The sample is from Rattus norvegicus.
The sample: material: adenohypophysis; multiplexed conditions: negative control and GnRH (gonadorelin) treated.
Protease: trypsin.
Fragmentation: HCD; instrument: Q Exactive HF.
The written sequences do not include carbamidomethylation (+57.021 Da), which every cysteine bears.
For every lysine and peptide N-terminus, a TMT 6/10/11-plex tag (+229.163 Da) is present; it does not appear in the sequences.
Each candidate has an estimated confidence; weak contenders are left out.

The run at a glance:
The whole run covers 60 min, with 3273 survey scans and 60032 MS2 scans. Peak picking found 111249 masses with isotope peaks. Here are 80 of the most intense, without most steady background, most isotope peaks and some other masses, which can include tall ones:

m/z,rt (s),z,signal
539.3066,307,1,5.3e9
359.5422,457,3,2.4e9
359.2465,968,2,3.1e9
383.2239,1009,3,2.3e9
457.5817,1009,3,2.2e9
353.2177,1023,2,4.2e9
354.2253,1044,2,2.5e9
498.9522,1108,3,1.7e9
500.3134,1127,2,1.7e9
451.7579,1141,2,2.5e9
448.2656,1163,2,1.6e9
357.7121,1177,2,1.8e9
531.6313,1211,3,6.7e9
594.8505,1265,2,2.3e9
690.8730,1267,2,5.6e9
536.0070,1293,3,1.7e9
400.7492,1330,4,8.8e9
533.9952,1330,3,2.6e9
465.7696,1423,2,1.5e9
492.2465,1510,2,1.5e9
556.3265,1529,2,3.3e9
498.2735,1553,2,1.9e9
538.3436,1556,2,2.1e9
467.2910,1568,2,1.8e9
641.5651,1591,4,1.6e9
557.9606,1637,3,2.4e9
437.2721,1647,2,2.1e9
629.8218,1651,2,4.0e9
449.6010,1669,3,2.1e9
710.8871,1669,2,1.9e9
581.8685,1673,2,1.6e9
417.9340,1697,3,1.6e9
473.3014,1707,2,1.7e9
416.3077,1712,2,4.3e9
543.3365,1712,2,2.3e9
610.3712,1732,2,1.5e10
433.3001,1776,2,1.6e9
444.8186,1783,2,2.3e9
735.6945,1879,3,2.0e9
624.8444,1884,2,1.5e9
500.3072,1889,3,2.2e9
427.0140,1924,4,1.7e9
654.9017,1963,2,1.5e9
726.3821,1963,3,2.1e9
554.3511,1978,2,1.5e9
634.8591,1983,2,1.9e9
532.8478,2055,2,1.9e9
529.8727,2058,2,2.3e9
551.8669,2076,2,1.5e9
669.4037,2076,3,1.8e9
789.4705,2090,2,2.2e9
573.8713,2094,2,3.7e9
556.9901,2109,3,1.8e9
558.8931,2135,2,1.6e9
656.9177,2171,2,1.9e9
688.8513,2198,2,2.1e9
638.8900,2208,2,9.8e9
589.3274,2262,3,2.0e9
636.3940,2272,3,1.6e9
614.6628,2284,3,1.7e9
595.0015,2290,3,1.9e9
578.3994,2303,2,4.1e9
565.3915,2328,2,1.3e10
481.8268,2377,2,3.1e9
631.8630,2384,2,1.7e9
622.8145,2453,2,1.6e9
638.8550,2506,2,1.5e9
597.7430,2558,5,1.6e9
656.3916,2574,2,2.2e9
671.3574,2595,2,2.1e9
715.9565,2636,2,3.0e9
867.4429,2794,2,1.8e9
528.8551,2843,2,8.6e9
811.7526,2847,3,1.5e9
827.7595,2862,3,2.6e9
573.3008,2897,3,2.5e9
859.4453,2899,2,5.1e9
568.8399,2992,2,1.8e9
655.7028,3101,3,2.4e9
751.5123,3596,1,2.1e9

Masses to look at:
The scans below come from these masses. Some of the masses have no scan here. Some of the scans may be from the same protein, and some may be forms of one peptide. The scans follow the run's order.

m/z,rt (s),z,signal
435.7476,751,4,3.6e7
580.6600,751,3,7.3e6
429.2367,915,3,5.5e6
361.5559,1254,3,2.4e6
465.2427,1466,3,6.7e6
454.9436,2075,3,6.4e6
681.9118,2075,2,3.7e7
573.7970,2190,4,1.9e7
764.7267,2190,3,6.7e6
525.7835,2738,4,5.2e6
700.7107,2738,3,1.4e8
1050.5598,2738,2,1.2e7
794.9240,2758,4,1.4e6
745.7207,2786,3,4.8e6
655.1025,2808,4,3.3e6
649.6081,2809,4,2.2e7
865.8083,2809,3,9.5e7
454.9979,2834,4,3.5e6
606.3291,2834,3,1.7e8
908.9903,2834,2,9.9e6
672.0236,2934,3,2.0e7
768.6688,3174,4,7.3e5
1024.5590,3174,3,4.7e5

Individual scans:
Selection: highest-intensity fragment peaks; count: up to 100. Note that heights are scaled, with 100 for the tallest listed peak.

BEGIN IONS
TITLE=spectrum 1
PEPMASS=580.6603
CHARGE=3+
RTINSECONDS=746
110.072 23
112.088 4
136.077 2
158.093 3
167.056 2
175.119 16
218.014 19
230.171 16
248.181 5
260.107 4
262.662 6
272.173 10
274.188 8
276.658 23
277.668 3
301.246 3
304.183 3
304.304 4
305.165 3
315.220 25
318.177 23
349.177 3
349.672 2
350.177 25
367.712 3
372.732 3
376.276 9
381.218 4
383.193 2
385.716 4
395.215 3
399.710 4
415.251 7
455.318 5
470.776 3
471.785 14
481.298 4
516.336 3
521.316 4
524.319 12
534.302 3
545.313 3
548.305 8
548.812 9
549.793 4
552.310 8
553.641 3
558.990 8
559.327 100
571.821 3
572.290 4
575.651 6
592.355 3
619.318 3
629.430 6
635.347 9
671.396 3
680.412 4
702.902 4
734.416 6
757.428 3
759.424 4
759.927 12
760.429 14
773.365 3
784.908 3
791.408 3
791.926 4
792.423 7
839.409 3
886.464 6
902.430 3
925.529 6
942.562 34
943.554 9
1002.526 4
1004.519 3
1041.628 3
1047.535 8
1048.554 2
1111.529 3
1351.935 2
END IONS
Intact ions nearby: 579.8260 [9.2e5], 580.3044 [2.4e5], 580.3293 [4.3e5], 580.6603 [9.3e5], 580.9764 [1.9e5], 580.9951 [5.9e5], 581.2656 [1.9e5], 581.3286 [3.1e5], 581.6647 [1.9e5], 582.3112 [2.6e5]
Candidate sequences:
1. GAGHM(ox)VPTDKPR 0.99
Source protein: Carboxypeptidase (Ctsa, A6JXC2)
Fragment assignments:
559.327  parent-CH4SO(3+)
942.562  y6
350.177  b5(2+)
315.220  y3(2+)
276.658  b4(2+)
110.072  H immonium
175.119  y1
230.171  intact tag
471.785  y6(2+)
524.319  a4
272.173  y2
635.347  b5-CH4SO
552.310  b4
415.251  b3
629.430  y3
734.416  b6-CH4SO
925.529  y6-NH3
399.710  b6(2+)
112.088  R-NH3 immonium
521.316  y7(2+)
1111.529  b9
534.302  b4-H2O
671.396  internal PTDK
1041.628  y7
158.093  y1-NH3
372.732  y4(2+)

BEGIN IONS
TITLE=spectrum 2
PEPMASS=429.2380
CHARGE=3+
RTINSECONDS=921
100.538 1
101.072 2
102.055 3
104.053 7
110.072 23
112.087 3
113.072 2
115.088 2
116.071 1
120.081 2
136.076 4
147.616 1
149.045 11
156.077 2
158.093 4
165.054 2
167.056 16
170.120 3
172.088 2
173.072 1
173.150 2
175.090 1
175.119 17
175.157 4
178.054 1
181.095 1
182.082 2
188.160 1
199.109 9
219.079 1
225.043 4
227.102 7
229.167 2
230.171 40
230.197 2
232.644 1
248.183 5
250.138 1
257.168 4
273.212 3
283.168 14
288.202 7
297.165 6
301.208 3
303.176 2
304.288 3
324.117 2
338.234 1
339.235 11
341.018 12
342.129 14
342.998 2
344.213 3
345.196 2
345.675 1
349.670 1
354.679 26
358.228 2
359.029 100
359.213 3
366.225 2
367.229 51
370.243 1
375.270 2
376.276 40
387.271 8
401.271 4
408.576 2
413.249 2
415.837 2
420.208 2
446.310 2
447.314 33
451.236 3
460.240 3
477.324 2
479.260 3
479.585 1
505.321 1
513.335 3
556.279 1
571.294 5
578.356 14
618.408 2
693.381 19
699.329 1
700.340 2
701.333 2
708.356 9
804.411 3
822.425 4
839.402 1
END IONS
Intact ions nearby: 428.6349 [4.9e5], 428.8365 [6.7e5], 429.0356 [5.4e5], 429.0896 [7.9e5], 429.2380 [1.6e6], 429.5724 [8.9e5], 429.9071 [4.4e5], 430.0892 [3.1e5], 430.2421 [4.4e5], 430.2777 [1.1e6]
Candidate sequences:
1. HPEDMAK 0.99
Source protein: Checkpoint protein (Hus1, A6KJ83)
Fragment assignments:
367.229  b1
376.276  y1
230.171  intact tag
447.314  y2
354.679  b4(2+)
110.072  H immonium
693.381  y4
342.129  internal PED
578.356  y3
339.235  a1
708.356  b4
104.053  M immonium
297.165  b3(2+)
822.425  y5
460.240  y6(2+)
102.055  E immonium
451.236  y6-H2O(2+)
804.411  y5-H2O
324.117  internal PED-H2O
839.402  b5
345.675  b4-H2O(2+)
232.644  b2(2+)

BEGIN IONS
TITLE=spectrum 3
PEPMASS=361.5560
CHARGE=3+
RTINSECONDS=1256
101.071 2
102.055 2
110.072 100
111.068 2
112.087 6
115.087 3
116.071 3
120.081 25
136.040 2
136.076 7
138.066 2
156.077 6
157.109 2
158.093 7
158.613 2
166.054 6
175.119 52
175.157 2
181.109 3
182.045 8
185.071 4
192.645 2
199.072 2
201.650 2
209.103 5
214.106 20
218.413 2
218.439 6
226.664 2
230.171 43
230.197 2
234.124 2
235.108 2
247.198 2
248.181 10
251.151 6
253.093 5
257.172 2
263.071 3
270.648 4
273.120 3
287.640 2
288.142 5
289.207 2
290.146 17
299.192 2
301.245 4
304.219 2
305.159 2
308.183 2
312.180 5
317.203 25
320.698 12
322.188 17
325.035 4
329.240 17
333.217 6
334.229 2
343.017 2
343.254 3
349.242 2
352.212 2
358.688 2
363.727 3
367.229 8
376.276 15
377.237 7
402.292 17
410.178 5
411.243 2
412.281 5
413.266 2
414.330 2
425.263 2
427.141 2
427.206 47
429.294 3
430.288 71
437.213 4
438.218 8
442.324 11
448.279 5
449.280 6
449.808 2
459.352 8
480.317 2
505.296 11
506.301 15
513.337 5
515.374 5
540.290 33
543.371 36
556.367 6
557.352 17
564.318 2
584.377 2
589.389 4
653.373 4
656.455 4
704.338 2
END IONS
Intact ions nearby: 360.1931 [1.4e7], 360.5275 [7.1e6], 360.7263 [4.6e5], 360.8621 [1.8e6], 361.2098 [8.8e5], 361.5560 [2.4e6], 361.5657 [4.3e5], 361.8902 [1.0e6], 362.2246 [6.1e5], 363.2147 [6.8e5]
Candidate sequences:
1. TVILHDR 0.70
2. none of these 0.30
Fragment assignments:
110.072  H immonium
430.288  b2
175.119  y1
427.206  y3
230.171  intact tag
543.371  b3
540.290  y4
214.106  y3(2+)
290.146  y2
402.292  a2
158.093  y1-NH3
112.087  R-NH3 immonium
251.151  internal LH
253.093  internal HD
410.178  y3-NH3
515.374  a3
656.455  b4
270.648  y4(2+)
653.373  y5
273.120  y2-NH3
157.109  y1-H2O

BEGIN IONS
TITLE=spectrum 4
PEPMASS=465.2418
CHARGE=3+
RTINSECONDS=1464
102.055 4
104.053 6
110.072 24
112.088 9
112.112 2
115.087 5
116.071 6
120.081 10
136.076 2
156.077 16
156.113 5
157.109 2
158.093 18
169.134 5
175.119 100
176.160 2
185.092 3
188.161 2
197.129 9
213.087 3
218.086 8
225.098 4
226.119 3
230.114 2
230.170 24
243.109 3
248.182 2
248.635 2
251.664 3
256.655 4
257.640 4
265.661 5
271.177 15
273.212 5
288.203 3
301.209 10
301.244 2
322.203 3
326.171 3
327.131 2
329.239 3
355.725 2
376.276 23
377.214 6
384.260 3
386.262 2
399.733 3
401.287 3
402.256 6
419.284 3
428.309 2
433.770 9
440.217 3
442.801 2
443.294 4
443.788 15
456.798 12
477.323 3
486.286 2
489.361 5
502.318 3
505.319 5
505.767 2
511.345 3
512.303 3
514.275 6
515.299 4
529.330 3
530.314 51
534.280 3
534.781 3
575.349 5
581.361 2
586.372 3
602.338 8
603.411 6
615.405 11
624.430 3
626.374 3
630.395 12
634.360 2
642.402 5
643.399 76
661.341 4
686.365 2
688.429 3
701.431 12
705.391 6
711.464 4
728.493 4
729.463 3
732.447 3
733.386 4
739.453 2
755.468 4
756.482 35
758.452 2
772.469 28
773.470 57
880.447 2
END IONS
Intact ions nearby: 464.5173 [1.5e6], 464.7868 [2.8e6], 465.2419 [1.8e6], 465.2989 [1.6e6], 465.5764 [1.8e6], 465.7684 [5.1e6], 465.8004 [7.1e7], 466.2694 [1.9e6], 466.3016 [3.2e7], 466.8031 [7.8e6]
Candidate sequences:
1. VGESMFHTTR 0.99
Source protein: NADH dehydrogenase [ubiquinone] 1 alpha subcomplex subunit 13 (Yjefn3, A0ABK0LD16)
Fragment assignments:
175.119  y1
230.170  intact tag
110.072  H immonium
158.093  y1-NH3
120.081  F immonium
112.088  R-NH3 immonium
602.338  b4
104.053  M immonium
377.214  y3
514.275  y4
733.386  b5
661.341  y5
102.055  E immonium
257.640  y4(2+)
515.299  b3
329.239  b1
440.217  y7(2+)
157.109  y1-H2O
386.262  b2
880.447  b6
248.635  y4-H2O(2+)
301.244  a1

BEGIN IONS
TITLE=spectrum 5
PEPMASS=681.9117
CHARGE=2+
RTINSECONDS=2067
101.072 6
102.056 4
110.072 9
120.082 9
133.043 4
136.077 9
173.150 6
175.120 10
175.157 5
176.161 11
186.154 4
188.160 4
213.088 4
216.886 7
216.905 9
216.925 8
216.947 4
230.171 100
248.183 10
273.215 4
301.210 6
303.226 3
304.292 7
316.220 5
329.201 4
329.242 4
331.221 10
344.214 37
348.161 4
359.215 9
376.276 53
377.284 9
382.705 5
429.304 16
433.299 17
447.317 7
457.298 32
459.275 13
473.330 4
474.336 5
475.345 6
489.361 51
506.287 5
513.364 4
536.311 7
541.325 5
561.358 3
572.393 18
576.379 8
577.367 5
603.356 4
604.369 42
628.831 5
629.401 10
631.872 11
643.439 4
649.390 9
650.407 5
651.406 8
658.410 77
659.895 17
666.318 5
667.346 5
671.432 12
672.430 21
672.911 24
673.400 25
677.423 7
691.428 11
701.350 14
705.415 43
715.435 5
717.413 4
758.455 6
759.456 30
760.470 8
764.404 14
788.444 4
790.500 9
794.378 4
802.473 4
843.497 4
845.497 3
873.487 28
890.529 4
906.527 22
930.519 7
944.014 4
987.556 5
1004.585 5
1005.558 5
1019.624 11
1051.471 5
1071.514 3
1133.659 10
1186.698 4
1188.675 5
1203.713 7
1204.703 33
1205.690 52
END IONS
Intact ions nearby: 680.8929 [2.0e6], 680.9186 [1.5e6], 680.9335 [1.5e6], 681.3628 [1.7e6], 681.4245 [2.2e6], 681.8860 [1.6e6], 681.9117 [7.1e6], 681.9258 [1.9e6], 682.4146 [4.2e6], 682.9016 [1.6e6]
Candidate sequences:
1. NLFTPQGK 0.99
Source protein: Mitochondrial carnitine/acylcarnitine carrier protein (Slc25a20, P97521)
Fragment assignments:
230.171  intact tag
658.410  y4
376.276  y1
705.415  b4
604.369  b3
344.214  b1
457.298  b2
759.456  y5
673.400  parent-NH3(2+)
672.911  parent-H2O(2+)
906.527  y6
433.299  y2
429.304  a2
1019.624  y7
120.082  F immonium
576.379  a3
677.423  a4
930.519  b6
101.072  Q immonium
987.556  b7
316.220  a1
802.473  b5
561.358  y3
Looks chimeric with: EFCQQEVEPMCK, charge 3, m/z 681.67; its peaks: y2 536.311, b3 666.318, y3 667.346, y4 764.404, b4 794.378, b6 1051.471

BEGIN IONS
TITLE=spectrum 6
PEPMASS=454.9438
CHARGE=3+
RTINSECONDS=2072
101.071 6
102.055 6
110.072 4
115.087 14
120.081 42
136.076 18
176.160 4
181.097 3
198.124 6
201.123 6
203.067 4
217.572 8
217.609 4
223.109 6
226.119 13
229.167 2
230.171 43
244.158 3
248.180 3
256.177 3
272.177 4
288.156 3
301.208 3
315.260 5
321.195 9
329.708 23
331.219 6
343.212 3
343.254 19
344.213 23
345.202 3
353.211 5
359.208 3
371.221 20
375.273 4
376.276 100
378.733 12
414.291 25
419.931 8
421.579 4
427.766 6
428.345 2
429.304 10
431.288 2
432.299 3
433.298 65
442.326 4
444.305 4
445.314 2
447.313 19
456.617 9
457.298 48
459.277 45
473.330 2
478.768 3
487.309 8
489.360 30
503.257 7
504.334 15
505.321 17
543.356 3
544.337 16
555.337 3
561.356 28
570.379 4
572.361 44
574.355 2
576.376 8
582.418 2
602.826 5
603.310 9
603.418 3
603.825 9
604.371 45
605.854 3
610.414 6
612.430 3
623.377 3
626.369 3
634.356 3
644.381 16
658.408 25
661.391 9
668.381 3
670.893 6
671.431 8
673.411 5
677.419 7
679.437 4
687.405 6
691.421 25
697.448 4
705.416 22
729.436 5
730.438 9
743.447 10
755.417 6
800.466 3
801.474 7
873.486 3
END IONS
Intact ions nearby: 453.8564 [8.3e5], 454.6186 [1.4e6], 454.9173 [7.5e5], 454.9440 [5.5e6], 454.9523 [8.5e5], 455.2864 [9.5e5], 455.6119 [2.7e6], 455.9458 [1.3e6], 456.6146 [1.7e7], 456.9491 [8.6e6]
The same neutral mass as scan 5, in a different charge state and at about the same time. Recurring here: scan 5's b1, b2, b3, b4, y1, y2, y3 and y4.
Candidate sequences:
1. NLFTPQGK 0.99
Source protein: Mitochondrial carnitine/acylcarnitine carrier protein (Slc25a20, P97521)
Fragment assignments:
376.276  y1
433.298  y2
457.298  b2
604.371  b3
230.171  intact tag
120.081  F immonium
561.356  y3
658.408  y4
344.213  b1
329.708  y4(2+)
705.416  b4
226.119  internal PQ
429.304  a2
321.195  y4-NH3(2+)
576.376  a3
677.419  a4
687.405  b4-H2O
198.124  internal PQ-CO
101.071  Q immonium
Looks chimeric with: ALPVSYEK, charge 3, m/z 455.61; its peaks: b2 414.291, y2 505.321, b4 610.414, y3 668.381, b5 697.448, y4 755.417

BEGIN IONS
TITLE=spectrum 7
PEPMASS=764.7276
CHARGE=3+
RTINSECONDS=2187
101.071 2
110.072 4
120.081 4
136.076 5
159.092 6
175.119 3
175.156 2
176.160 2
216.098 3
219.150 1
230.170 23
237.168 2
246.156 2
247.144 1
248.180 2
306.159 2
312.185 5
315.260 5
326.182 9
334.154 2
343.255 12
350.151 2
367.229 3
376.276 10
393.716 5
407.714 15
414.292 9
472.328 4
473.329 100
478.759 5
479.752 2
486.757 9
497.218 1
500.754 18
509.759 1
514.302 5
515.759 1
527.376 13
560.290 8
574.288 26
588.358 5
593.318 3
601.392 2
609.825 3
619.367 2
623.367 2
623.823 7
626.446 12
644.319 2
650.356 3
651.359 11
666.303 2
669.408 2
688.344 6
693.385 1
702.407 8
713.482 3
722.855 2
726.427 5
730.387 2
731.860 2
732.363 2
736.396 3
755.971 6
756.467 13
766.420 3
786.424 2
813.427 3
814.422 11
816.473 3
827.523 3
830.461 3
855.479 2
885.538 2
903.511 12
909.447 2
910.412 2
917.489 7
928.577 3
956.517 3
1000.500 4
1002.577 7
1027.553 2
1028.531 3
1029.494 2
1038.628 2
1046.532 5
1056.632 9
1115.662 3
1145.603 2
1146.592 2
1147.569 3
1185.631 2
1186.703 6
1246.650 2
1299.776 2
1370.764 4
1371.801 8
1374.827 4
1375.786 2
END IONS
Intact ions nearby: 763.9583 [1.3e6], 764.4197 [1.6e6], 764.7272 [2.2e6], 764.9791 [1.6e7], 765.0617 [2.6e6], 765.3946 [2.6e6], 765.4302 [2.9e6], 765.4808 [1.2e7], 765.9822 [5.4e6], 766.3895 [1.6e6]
Candidate sequences:
1. HFHYWFVESQNDPK 0.99
Source protein: Carboxypeptidase (Ctsa, A6JXC2)
Fragment assignments:
473.329  y2
574.288  b6(2+)
230.170  intact tag
500.754  b5(2+)
407.714  b4(2+)
814.422  b4
651.359  b3
376.276  y1
326.182  b3(2+)
702.407  y4
623.823  b7(2+)
917.489  y6
688.344  b8(2+)
159.092  W immonium
588.358  y3
1046.532  y7
136.076  Y immonium
514.302  b2
120.081  F immonium
1000.500  b5
110.072  H immonium
1147.569  b6
367.229  b1
830.461  y5
813.427  y5-NH3
216.098  internal SQ
1028.531  y7-H2O
237.168  y2(2+)
732.363  b9(2+) isotope
1145.603  y8
722.855  b9-H2O(2+)
334.154  internal WF
786.424  a4
731.860  b9(2+)
350.151  internal YW
1146.592  parent(2+)
623.367  a3
306.159  internal WF-CO
101.071  Q immonium
247.144  internal FV
497.218  internal YWF
219.150  internal FV-CO
Looks chimeric with: LALVSNTQPK, charge 2, m/z 764.98; its peaks: b2 414.292, b3 527.376, y3 601.392, b4 626.446, y5 816.473, b6 827.523, y6 903.511, y7 1002.577, b8 1056.632, y8 1115.662, y9 1186.703

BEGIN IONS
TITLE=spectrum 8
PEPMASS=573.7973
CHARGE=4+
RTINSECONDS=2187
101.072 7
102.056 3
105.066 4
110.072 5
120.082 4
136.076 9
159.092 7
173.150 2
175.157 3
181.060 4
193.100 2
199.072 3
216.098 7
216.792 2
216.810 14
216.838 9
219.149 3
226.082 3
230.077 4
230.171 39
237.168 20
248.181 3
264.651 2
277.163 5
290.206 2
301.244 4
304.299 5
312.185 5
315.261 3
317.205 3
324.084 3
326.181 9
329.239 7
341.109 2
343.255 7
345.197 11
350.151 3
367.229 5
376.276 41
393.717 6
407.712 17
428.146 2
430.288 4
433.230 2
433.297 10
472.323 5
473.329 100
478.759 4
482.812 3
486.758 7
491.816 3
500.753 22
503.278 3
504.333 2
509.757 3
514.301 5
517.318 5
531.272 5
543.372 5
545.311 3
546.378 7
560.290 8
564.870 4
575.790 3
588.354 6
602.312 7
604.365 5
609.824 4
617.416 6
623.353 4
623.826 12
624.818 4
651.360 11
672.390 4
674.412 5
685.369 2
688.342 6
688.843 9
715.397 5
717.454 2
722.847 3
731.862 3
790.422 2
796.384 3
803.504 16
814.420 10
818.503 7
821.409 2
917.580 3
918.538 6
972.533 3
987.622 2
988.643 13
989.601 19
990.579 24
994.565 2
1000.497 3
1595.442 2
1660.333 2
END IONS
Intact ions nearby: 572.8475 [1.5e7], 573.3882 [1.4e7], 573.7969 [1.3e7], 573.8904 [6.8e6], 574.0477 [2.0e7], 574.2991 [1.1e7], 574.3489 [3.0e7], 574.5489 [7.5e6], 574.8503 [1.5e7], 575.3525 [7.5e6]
Same neutral mass as scan 7, in a different charge state and at about the same time. Shared peaks include scan 7's b5(2+), b7(2+), b8(2+), b9(2+), y1, y2, y2(2+) and y3.
Candidate sequences:
1. HFHYWFVESQNDPK 0.99
Source protein: Carboxypeptidase (Ctsa, A6JXC2)
Fragment assignments:
473.329  y2
376.276  y1
230.171  intact tag
500.753  b5(2+)
237.168  y2(2+)
407.712  b4(2+)
623.826  b7(2+)
651.360  b3
814.420  b4
326.181  b3(2+)
688.843  b8(2+) isotope
136.076  Y immonium
101.072  Q immonium
159.092  W immonium
216.098  internal SQ
688.342  b8(2+)
588.354  y3
514.301  b2
367.229  b1
110.072  H immonium
120.082  F immonium
623.353  a3
230.077  internal ND
102.056  E immonium
1000.497  b5
722.847  b9-H2O(2+)
731.862  b9(2+)
350.151  internal YW
821.409  y11(2+)
685.369  y4-NH3

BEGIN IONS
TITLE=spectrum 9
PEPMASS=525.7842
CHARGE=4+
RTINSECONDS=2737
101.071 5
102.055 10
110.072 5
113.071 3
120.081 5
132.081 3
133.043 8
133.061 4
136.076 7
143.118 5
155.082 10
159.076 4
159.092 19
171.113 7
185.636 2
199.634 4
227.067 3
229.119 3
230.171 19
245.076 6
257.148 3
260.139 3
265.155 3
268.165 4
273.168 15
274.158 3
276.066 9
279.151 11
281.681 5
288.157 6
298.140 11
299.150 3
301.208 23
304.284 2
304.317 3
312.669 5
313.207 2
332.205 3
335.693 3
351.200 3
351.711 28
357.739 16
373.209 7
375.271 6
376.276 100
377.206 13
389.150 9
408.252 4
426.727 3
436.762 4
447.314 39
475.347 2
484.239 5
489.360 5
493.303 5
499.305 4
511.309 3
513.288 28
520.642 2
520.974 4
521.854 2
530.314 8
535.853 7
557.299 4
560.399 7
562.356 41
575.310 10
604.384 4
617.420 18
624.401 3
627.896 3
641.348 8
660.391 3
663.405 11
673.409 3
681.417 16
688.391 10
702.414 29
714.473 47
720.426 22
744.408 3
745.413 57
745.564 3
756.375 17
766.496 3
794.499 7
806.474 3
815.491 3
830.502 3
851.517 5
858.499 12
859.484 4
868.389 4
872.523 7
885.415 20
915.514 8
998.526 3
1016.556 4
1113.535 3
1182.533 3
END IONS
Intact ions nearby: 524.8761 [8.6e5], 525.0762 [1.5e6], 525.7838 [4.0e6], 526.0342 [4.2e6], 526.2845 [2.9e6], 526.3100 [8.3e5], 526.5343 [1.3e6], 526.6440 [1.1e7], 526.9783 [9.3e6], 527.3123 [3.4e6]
Candidate sequences:
1. APDQDEIDCLPGLAK 0.99
Source protein: Carboxypeptidase (Ctsa, A6JXC2)
Fragment assignments:
376.276  y1
714.473  y5
447.314  y2
513.288  b3
301.208  b1
885.415  b6
230.171  intact tag
617.420  y4
756.375  b5
357.739  y5(2+)
102.055  E immonium
389.150  internal IDC
641.348  b4
133.043  C(cam) immonium
560.399  y3
101.071  Q immonium
268.165  internal LPG
868.389  b6-NH3
1113.535  b8

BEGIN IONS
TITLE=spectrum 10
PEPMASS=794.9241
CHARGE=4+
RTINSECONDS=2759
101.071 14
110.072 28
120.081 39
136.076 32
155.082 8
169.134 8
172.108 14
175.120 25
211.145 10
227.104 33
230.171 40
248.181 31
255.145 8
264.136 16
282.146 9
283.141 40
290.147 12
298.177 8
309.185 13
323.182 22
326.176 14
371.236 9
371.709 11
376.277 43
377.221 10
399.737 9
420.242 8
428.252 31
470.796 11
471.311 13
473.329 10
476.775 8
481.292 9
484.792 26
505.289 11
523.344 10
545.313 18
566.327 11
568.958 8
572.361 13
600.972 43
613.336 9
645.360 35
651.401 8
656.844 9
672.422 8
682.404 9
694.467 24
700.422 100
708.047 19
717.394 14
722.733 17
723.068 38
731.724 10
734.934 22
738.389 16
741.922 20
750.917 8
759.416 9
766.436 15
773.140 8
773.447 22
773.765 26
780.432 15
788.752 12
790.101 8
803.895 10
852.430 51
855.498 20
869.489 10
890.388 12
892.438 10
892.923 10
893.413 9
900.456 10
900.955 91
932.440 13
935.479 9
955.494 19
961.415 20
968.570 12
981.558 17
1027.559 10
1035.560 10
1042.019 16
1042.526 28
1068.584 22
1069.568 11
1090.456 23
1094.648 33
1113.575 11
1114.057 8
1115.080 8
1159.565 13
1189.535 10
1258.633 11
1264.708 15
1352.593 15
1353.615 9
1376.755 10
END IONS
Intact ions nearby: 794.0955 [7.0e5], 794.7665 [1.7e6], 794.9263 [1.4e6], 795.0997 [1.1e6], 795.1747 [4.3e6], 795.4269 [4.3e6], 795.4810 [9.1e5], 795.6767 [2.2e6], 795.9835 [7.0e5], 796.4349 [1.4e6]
Candidate sequences:
1. LQTQPPSLPGQPPMYSGTIDCFRK 0.99
Source protein: Mitochondrial carnitine/acylcarnitine carrier protein (Slc25a20, P97521)
Fragment assignments:
700.422  b4
900.955  y13(2+)
852.430  y12(2+)
600.972  y13(3+)
376.277  y1
283.141  internal PGQ
230.171  intact tag
120.081  F immonium
1094.648  b8
136.076  Y immonium
1042.526  y16(2+) isotope
981.558  b7
738.389  y10(2+)
1042.019  y16(2+)
264.136  internal PPS-H2O
101.071  Q immonium
572.361  b3
471.311  b2
803.895  y11(2+)
1376.755  b11
892.438  y13-NH3(2+)
682.404  b4-H2O
613.336  y8(2+)
656.844  y9(2+)
282.146  internal PPS
672.422  a4
420.242  y4(2+)
298.177  internal PSL

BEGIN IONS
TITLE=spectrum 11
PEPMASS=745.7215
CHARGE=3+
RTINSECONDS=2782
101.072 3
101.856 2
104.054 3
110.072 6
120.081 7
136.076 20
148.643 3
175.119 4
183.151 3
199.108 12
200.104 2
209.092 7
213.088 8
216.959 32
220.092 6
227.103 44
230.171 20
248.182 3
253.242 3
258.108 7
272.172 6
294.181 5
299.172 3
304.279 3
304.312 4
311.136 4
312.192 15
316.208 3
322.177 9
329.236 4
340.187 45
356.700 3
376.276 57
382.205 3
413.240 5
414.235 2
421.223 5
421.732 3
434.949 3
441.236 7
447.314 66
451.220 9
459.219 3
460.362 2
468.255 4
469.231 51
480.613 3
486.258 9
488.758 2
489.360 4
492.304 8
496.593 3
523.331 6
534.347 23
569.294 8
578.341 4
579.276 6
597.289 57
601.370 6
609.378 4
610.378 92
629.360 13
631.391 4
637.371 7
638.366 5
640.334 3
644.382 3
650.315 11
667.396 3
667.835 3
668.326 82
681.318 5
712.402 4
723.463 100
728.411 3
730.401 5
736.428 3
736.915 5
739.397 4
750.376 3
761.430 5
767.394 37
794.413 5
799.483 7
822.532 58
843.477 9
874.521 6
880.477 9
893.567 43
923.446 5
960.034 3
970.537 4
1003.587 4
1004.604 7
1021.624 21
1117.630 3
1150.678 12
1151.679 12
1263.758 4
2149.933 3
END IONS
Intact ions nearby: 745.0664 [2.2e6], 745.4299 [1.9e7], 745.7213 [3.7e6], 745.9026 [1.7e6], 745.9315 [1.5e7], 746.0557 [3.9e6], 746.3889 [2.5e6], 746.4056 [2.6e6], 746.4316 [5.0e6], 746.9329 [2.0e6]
Candidate sequences:
1. VYHPDYNNELTQFLPR 0.25
2. none of these 0.75
Source protein: PDZ domain-containing protein 11 (Pdzd11, A6IQ85), if the peptide is right
Fragment assignments:
230.171  intact tag
136.076  Y immonium
629.360  b3
322.177  y5-NH3(2+)
492.304  b2
120.081  F immonium
110.072  H immonium
272.172  y2
601.370  a3
874.521  y7
681.318  b9(2+)
421.223  b5(2+)
761.430  y6
175.119  y1
329.236  b1
101.072  Q immonium

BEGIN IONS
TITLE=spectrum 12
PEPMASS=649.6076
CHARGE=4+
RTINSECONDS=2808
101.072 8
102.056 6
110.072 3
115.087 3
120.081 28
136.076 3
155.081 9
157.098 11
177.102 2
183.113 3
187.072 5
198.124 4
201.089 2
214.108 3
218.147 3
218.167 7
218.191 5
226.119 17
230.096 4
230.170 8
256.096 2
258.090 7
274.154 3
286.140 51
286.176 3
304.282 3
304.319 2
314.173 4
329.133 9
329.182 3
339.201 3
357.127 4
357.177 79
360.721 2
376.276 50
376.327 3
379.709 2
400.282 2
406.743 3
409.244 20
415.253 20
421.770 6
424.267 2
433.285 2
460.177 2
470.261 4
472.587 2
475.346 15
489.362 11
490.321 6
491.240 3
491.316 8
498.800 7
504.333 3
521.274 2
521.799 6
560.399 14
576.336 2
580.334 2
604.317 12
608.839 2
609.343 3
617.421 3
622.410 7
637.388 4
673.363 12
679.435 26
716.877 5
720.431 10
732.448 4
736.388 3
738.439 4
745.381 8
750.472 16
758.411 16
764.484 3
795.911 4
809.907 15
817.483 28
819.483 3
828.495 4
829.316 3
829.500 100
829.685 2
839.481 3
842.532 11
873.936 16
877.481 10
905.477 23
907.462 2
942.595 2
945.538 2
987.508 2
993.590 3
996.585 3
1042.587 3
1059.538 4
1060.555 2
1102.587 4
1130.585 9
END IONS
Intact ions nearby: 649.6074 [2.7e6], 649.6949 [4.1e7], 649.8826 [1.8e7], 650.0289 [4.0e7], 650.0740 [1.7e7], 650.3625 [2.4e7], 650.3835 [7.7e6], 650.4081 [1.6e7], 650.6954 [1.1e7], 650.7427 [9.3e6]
Candidate sequences:
1. RPWLVDYGESGEQVAGFVK 0.99
Source protein: Carboxypeptidase (Ctsa, A6JXC2)
Fragment assignments:
357.177  internal EQV
376.276  y1
120.081  F immonium
679.435  y4
873.936  b13(2+)
750.472  y5
475.346  y2
809.907  b12(2+)
673.363  b9(2+)
745.381  b11(2+)
230.170  intact tag
101.072  Q immonium
622.410  y3
498.800  b6(2+)
102.056  E immonium
716.877  b10(2+)
764.484  b4-H2O
136.076  Y immonium
996.585  b6
736.388  b11-H2O(2+)
609.343  b8(2+) isotope
907.462  y15(2+)
608.839  b8(2+)
987.508  b16(2+)
580.334  b7(2+)

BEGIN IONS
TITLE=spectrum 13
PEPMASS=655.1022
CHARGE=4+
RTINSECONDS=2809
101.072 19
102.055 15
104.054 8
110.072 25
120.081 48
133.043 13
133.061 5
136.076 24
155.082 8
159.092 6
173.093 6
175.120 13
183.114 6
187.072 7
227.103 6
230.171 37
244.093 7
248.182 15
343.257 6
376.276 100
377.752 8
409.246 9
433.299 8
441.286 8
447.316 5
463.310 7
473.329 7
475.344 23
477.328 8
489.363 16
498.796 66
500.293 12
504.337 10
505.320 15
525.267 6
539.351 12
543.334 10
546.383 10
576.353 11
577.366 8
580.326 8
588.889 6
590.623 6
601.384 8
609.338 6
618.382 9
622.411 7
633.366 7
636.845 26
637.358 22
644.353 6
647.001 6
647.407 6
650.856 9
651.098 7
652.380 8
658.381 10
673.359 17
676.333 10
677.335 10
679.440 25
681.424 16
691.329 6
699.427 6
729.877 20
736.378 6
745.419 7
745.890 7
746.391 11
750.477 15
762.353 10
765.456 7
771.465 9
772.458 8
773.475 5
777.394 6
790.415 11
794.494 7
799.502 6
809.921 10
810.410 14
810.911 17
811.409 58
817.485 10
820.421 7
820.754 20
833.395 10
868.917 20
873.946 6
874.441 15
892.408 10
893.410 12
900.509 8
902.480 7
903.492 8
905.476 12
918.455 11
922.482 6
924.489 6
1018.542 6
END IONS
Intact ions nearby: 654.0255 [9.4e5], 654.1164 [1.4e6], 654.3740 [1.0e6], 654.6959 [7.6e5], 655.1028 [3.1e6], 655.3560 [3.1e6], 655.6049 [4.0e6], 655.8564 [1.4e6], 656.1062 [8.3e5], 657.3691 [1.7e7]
Candidate sequences: not identified

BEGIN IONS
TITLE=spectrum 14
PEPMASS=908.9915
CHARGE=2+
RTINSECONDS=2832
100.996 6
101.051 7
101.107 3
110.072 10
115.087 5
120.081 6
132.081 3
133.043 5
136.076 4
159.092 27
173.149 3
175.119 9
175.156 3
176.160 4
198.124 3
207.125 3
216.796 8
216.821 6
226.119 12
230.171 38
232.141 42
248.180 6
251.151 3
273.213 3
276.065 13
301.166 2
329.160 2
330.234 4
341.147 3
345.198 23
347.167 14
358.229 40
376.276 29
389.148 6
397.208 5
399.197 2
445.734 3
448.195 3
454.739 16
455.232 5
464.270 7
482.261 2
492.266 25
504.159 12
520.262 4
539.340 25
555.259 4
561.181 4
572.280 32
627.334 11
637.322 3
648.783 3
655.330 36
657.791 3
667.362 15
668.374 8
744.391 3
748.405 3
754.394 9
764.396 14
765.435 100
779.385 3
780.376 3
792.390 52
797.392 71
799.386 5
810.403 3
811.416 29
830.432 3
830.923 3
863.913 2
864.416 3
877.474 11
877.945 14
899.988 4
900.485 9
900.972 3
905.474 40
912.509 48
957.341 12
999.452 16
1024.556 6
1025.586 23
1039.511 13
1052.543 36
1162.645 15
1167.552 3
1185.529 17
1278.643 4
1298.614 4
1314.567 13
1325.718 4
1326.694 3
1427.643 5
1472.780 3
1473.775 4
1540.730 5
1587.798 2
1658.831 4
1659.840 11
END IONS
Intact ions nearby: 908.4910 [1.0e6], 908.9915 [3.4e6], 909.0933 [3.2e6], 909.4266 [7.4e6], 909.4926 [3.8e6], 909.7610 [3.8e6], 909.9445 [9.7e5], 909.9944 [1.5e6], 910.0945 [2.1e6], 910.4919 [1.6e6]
Candidate sequences:
1. DFYHLFPEYK 0.99
Source protein: Carboxypeptidase (Ctsa, A6JXC2)
Fragment assignments:
765.435  y4
792.390  b4
912.509  y5
905.474  b5
230.171  intact tag
1052.543  b6
655.330  b3
376.276  y1
539.340  y2
492.266  b2
1025.586  y6
345.198  b1
1162.645  y7
764.396  a4
877.474  a5
627.334  a3
110.072  H immonium
464.270  a2
120.081  F immonium
1325.718  y8
136.076  Y immonium
899.988  parent-H2O(2+)
1278.643  b8
1473.775  y9 isotope
748.405  y4-NH3
637.322  b3-H2O
448.195  internal FYH
1472.780  y9
251.151  internal HL

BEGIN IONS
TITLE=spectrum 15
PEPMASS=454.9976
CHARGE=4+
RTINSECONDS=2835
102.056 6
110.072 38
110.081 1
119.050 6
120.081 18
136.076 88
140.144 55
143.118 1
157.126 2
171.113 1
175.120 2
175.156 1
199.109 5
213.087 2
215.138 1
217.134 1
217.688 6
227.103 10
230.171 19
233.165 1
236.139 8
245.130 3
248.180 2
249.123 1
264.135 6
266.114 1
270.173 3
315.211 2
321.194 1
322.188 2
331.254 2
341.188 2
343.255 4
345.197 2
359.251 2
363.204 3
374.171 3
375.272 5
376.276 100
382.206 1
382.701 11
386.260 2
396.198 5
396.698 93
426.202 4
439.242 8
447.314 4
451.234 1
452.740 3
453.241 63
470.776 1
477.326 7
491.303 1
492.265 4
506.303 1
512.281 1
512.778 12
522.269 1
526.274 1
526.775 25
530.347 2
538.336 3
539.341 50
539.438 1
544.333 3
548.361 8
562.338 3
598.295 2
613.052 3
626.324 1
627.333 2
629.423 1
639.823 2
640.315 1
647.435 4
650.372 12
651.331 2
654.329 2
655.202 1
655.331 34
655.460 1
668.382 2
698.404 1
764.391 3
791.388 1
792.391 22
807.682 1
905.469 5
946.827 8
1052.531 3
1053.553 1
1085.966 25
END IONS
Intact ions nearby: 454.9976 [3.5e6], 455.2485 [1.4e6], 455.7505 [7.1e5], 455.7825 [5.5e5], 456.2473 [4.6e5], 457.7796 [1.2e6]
Same neutral mass as scan 14, in a different charge state and at about the same time. The peaks in common include scan 14's b1, b2, b3, b4, b5, b6, y1 and y2.
Candidate sequences:
1. DFYHLFPEYK 0.99
Source protein: Carboxypeptidase (Ctsa, A6JXC2)
Fragment assignments:
376.276  y1
396.698  b4(2+)
136.076  Y immonium
453.241  b5(2+)
539.341  y2
110.072  H immonium
655.331  b3
526.775  b6(2+)
792.391  b4
230.171  intact tag
120.081  F immonium
650.372  y3-H2O
227.103  internal PE
102.056  E immonium
199.109  internal PE-CO
905.469  b5
492.265  b2
764.391  a4
245.130  internal FP
270.173  y2(2+)
1052.531  b6
374.171  internal FPE
668.382  y3
345.197  b1
639.823  b8(2+)
627.333  a3
359.251  y1-NH3
217.134  internal FP-CO

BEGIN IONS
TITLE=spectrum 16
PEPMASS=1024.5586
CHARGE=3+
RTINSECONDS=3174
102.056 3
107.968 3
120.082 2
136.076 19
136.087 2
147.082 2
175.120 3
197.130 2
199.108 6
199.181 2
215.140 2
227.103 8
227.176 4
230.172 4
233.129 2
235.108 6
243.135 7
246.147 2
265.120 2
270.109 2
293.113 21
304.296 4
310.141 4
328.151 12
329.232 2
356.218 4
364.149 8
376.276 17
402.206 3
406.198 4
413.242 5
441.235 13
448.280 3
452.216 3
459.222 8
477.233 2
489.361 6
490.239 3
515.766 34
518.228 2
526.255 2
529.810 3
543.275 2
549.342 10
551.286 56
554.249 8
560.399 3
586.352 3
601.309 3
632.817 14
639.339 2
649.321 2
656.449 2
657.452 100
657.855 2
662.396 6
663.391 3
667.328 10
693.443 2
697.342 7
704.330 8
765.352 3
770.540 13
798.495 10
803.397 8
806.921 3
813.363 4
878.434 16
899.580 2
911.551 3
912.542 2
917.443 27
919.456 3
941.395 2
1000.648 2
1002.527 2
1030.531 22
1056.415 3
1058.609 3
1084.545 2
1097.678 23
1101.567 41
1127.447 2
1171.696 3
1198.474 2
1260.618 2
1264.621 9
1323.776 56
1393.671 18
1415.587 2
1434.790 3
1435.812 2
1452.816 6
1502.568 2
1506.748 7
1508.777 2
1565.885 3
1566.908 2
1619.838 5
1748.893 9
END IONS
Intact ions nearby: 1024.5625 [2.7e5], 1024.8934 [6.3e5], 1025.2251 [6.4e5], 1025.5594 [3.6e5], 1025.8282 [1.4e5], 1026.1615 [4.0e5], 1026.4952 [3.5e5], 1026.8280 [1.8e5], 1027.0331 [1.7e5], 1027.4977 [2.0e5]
Candidate sequences:
1. ETEDVNLAYEILEPEPTEIPALK 0.99
Source protein: General transcription factor IIE subunit 1 (Gtf2e1, A6IR94)
Fragment assignments:
657.452  y4
1323.776  y10
1101.567  b8
917.443  b6
1097.678  y8
1030.531  b7
293.113  internal YE
136.076  Y immonium
1393.671  b10
376.276  y1
770.540  y5
441.235  internal PTEI
328.151  internal EPT
667.328  internal PEPTEI
549.342  y8(2+)
1748.893  b13
1264.621  b9
364.149  internal AYE
227.103  internal EP
704.330  b4
803.397  b5
554.249  internal PEPTE
1506.748  b11
243.135  internal EI
199.108  internal PT
489.361  y2
662.396  y10(2+)
235.108  internal AY
1452.816  y11
1619.838  b12
310.141  internal EPT-H2O
356.218  internal EIL
230.172  intact tag
227.176  internal IL
406.198  internal YEI
1434.790  y11-H2O
560.399  y3
1565.885  y12
102.056  E immonium
215.140  internal EI-CO
477.233  internal LAYE
199.181  internal IL-CO
899.580  y6
265.120  internal YE-CO
1002.527  a7
329.232  y4(2+)
1084.545  b8-NH3

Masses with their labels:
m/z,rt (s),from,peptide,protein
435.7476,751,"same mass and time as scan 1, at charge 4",GAGHM(ox)VPTDKPR,Ctsa
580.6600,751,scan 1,GAGHM(ox)VPTDKPR,Ctsa
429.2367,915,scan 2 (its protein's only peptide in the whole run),HPEDMAK,Hus1 (rests on one peptide)
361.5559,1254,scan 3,TVILHDR (uncertain),-
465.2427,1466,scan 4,VGESMFHTTR,Yjefn3
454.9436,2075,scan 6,NLFTPQGK,Slc25a20
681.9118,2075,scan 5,NLFTPQGK,Slc25a20
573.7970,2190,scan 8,HFHYWFVESQNDPK,Ctsa
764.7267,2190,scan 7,HFHYWFVESQNDPK,Ctsa
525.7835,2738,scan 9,APDQDEIDCLPGLAK,Ctsa
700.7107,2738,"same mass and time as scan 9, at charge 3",APDQDEIDCLPGLAK,Ctsa
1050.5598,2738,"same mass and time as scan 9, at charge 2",APDQDEIDCLPGLAK,Ctsa
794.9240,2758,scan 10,LQTQPPSLPGQPPMYSGTIDCFRK,Slc25a20
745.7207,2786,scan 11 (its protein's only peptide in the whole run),VYHPDYNNELTQFLPR (only a guess),"Pdzd11, if the peptide is right (rests on one peptide)"
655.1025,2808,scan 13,unknown,-
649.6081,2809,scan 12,RPWLVDYGESGEQVAGFVK,Ctsa
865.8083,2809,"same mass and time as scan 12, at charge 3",RPWLVDYGESGEQVAGFVK,Ctsa
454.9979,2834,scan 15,DFYHLFPEYK,Ctsa
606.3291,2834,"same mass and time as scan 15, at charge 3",DFYHLFPEYK,Ctsa
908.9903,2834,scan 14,DFYHLFPEYK,Ctsa
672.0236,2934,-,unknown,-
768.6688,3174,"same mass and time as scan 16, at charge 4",ETEDVNLAYEILEPEPTEIPALK,Gtf2e1
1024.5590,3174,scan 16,ETEDVNLAYEILEPEPTEIPALK,Gtf2e1

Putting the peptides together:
- Scans 1, 7, 8, 9, 12, 14 and 15: 5 peptides of Carboxypeptidase (Ctsa, A6JXC2). These scans cover residues 42-56, 74-87, 172-181, 437-455 and 467-478 of its 493 residues.
- Scans 5, 6 and 10: 2 peptides of Mitochondrial carnitine/acylcarnitine carrier protein (Slc25a20, P97521). These scans cover residues 38-61 and 195-202 of its 301 residues.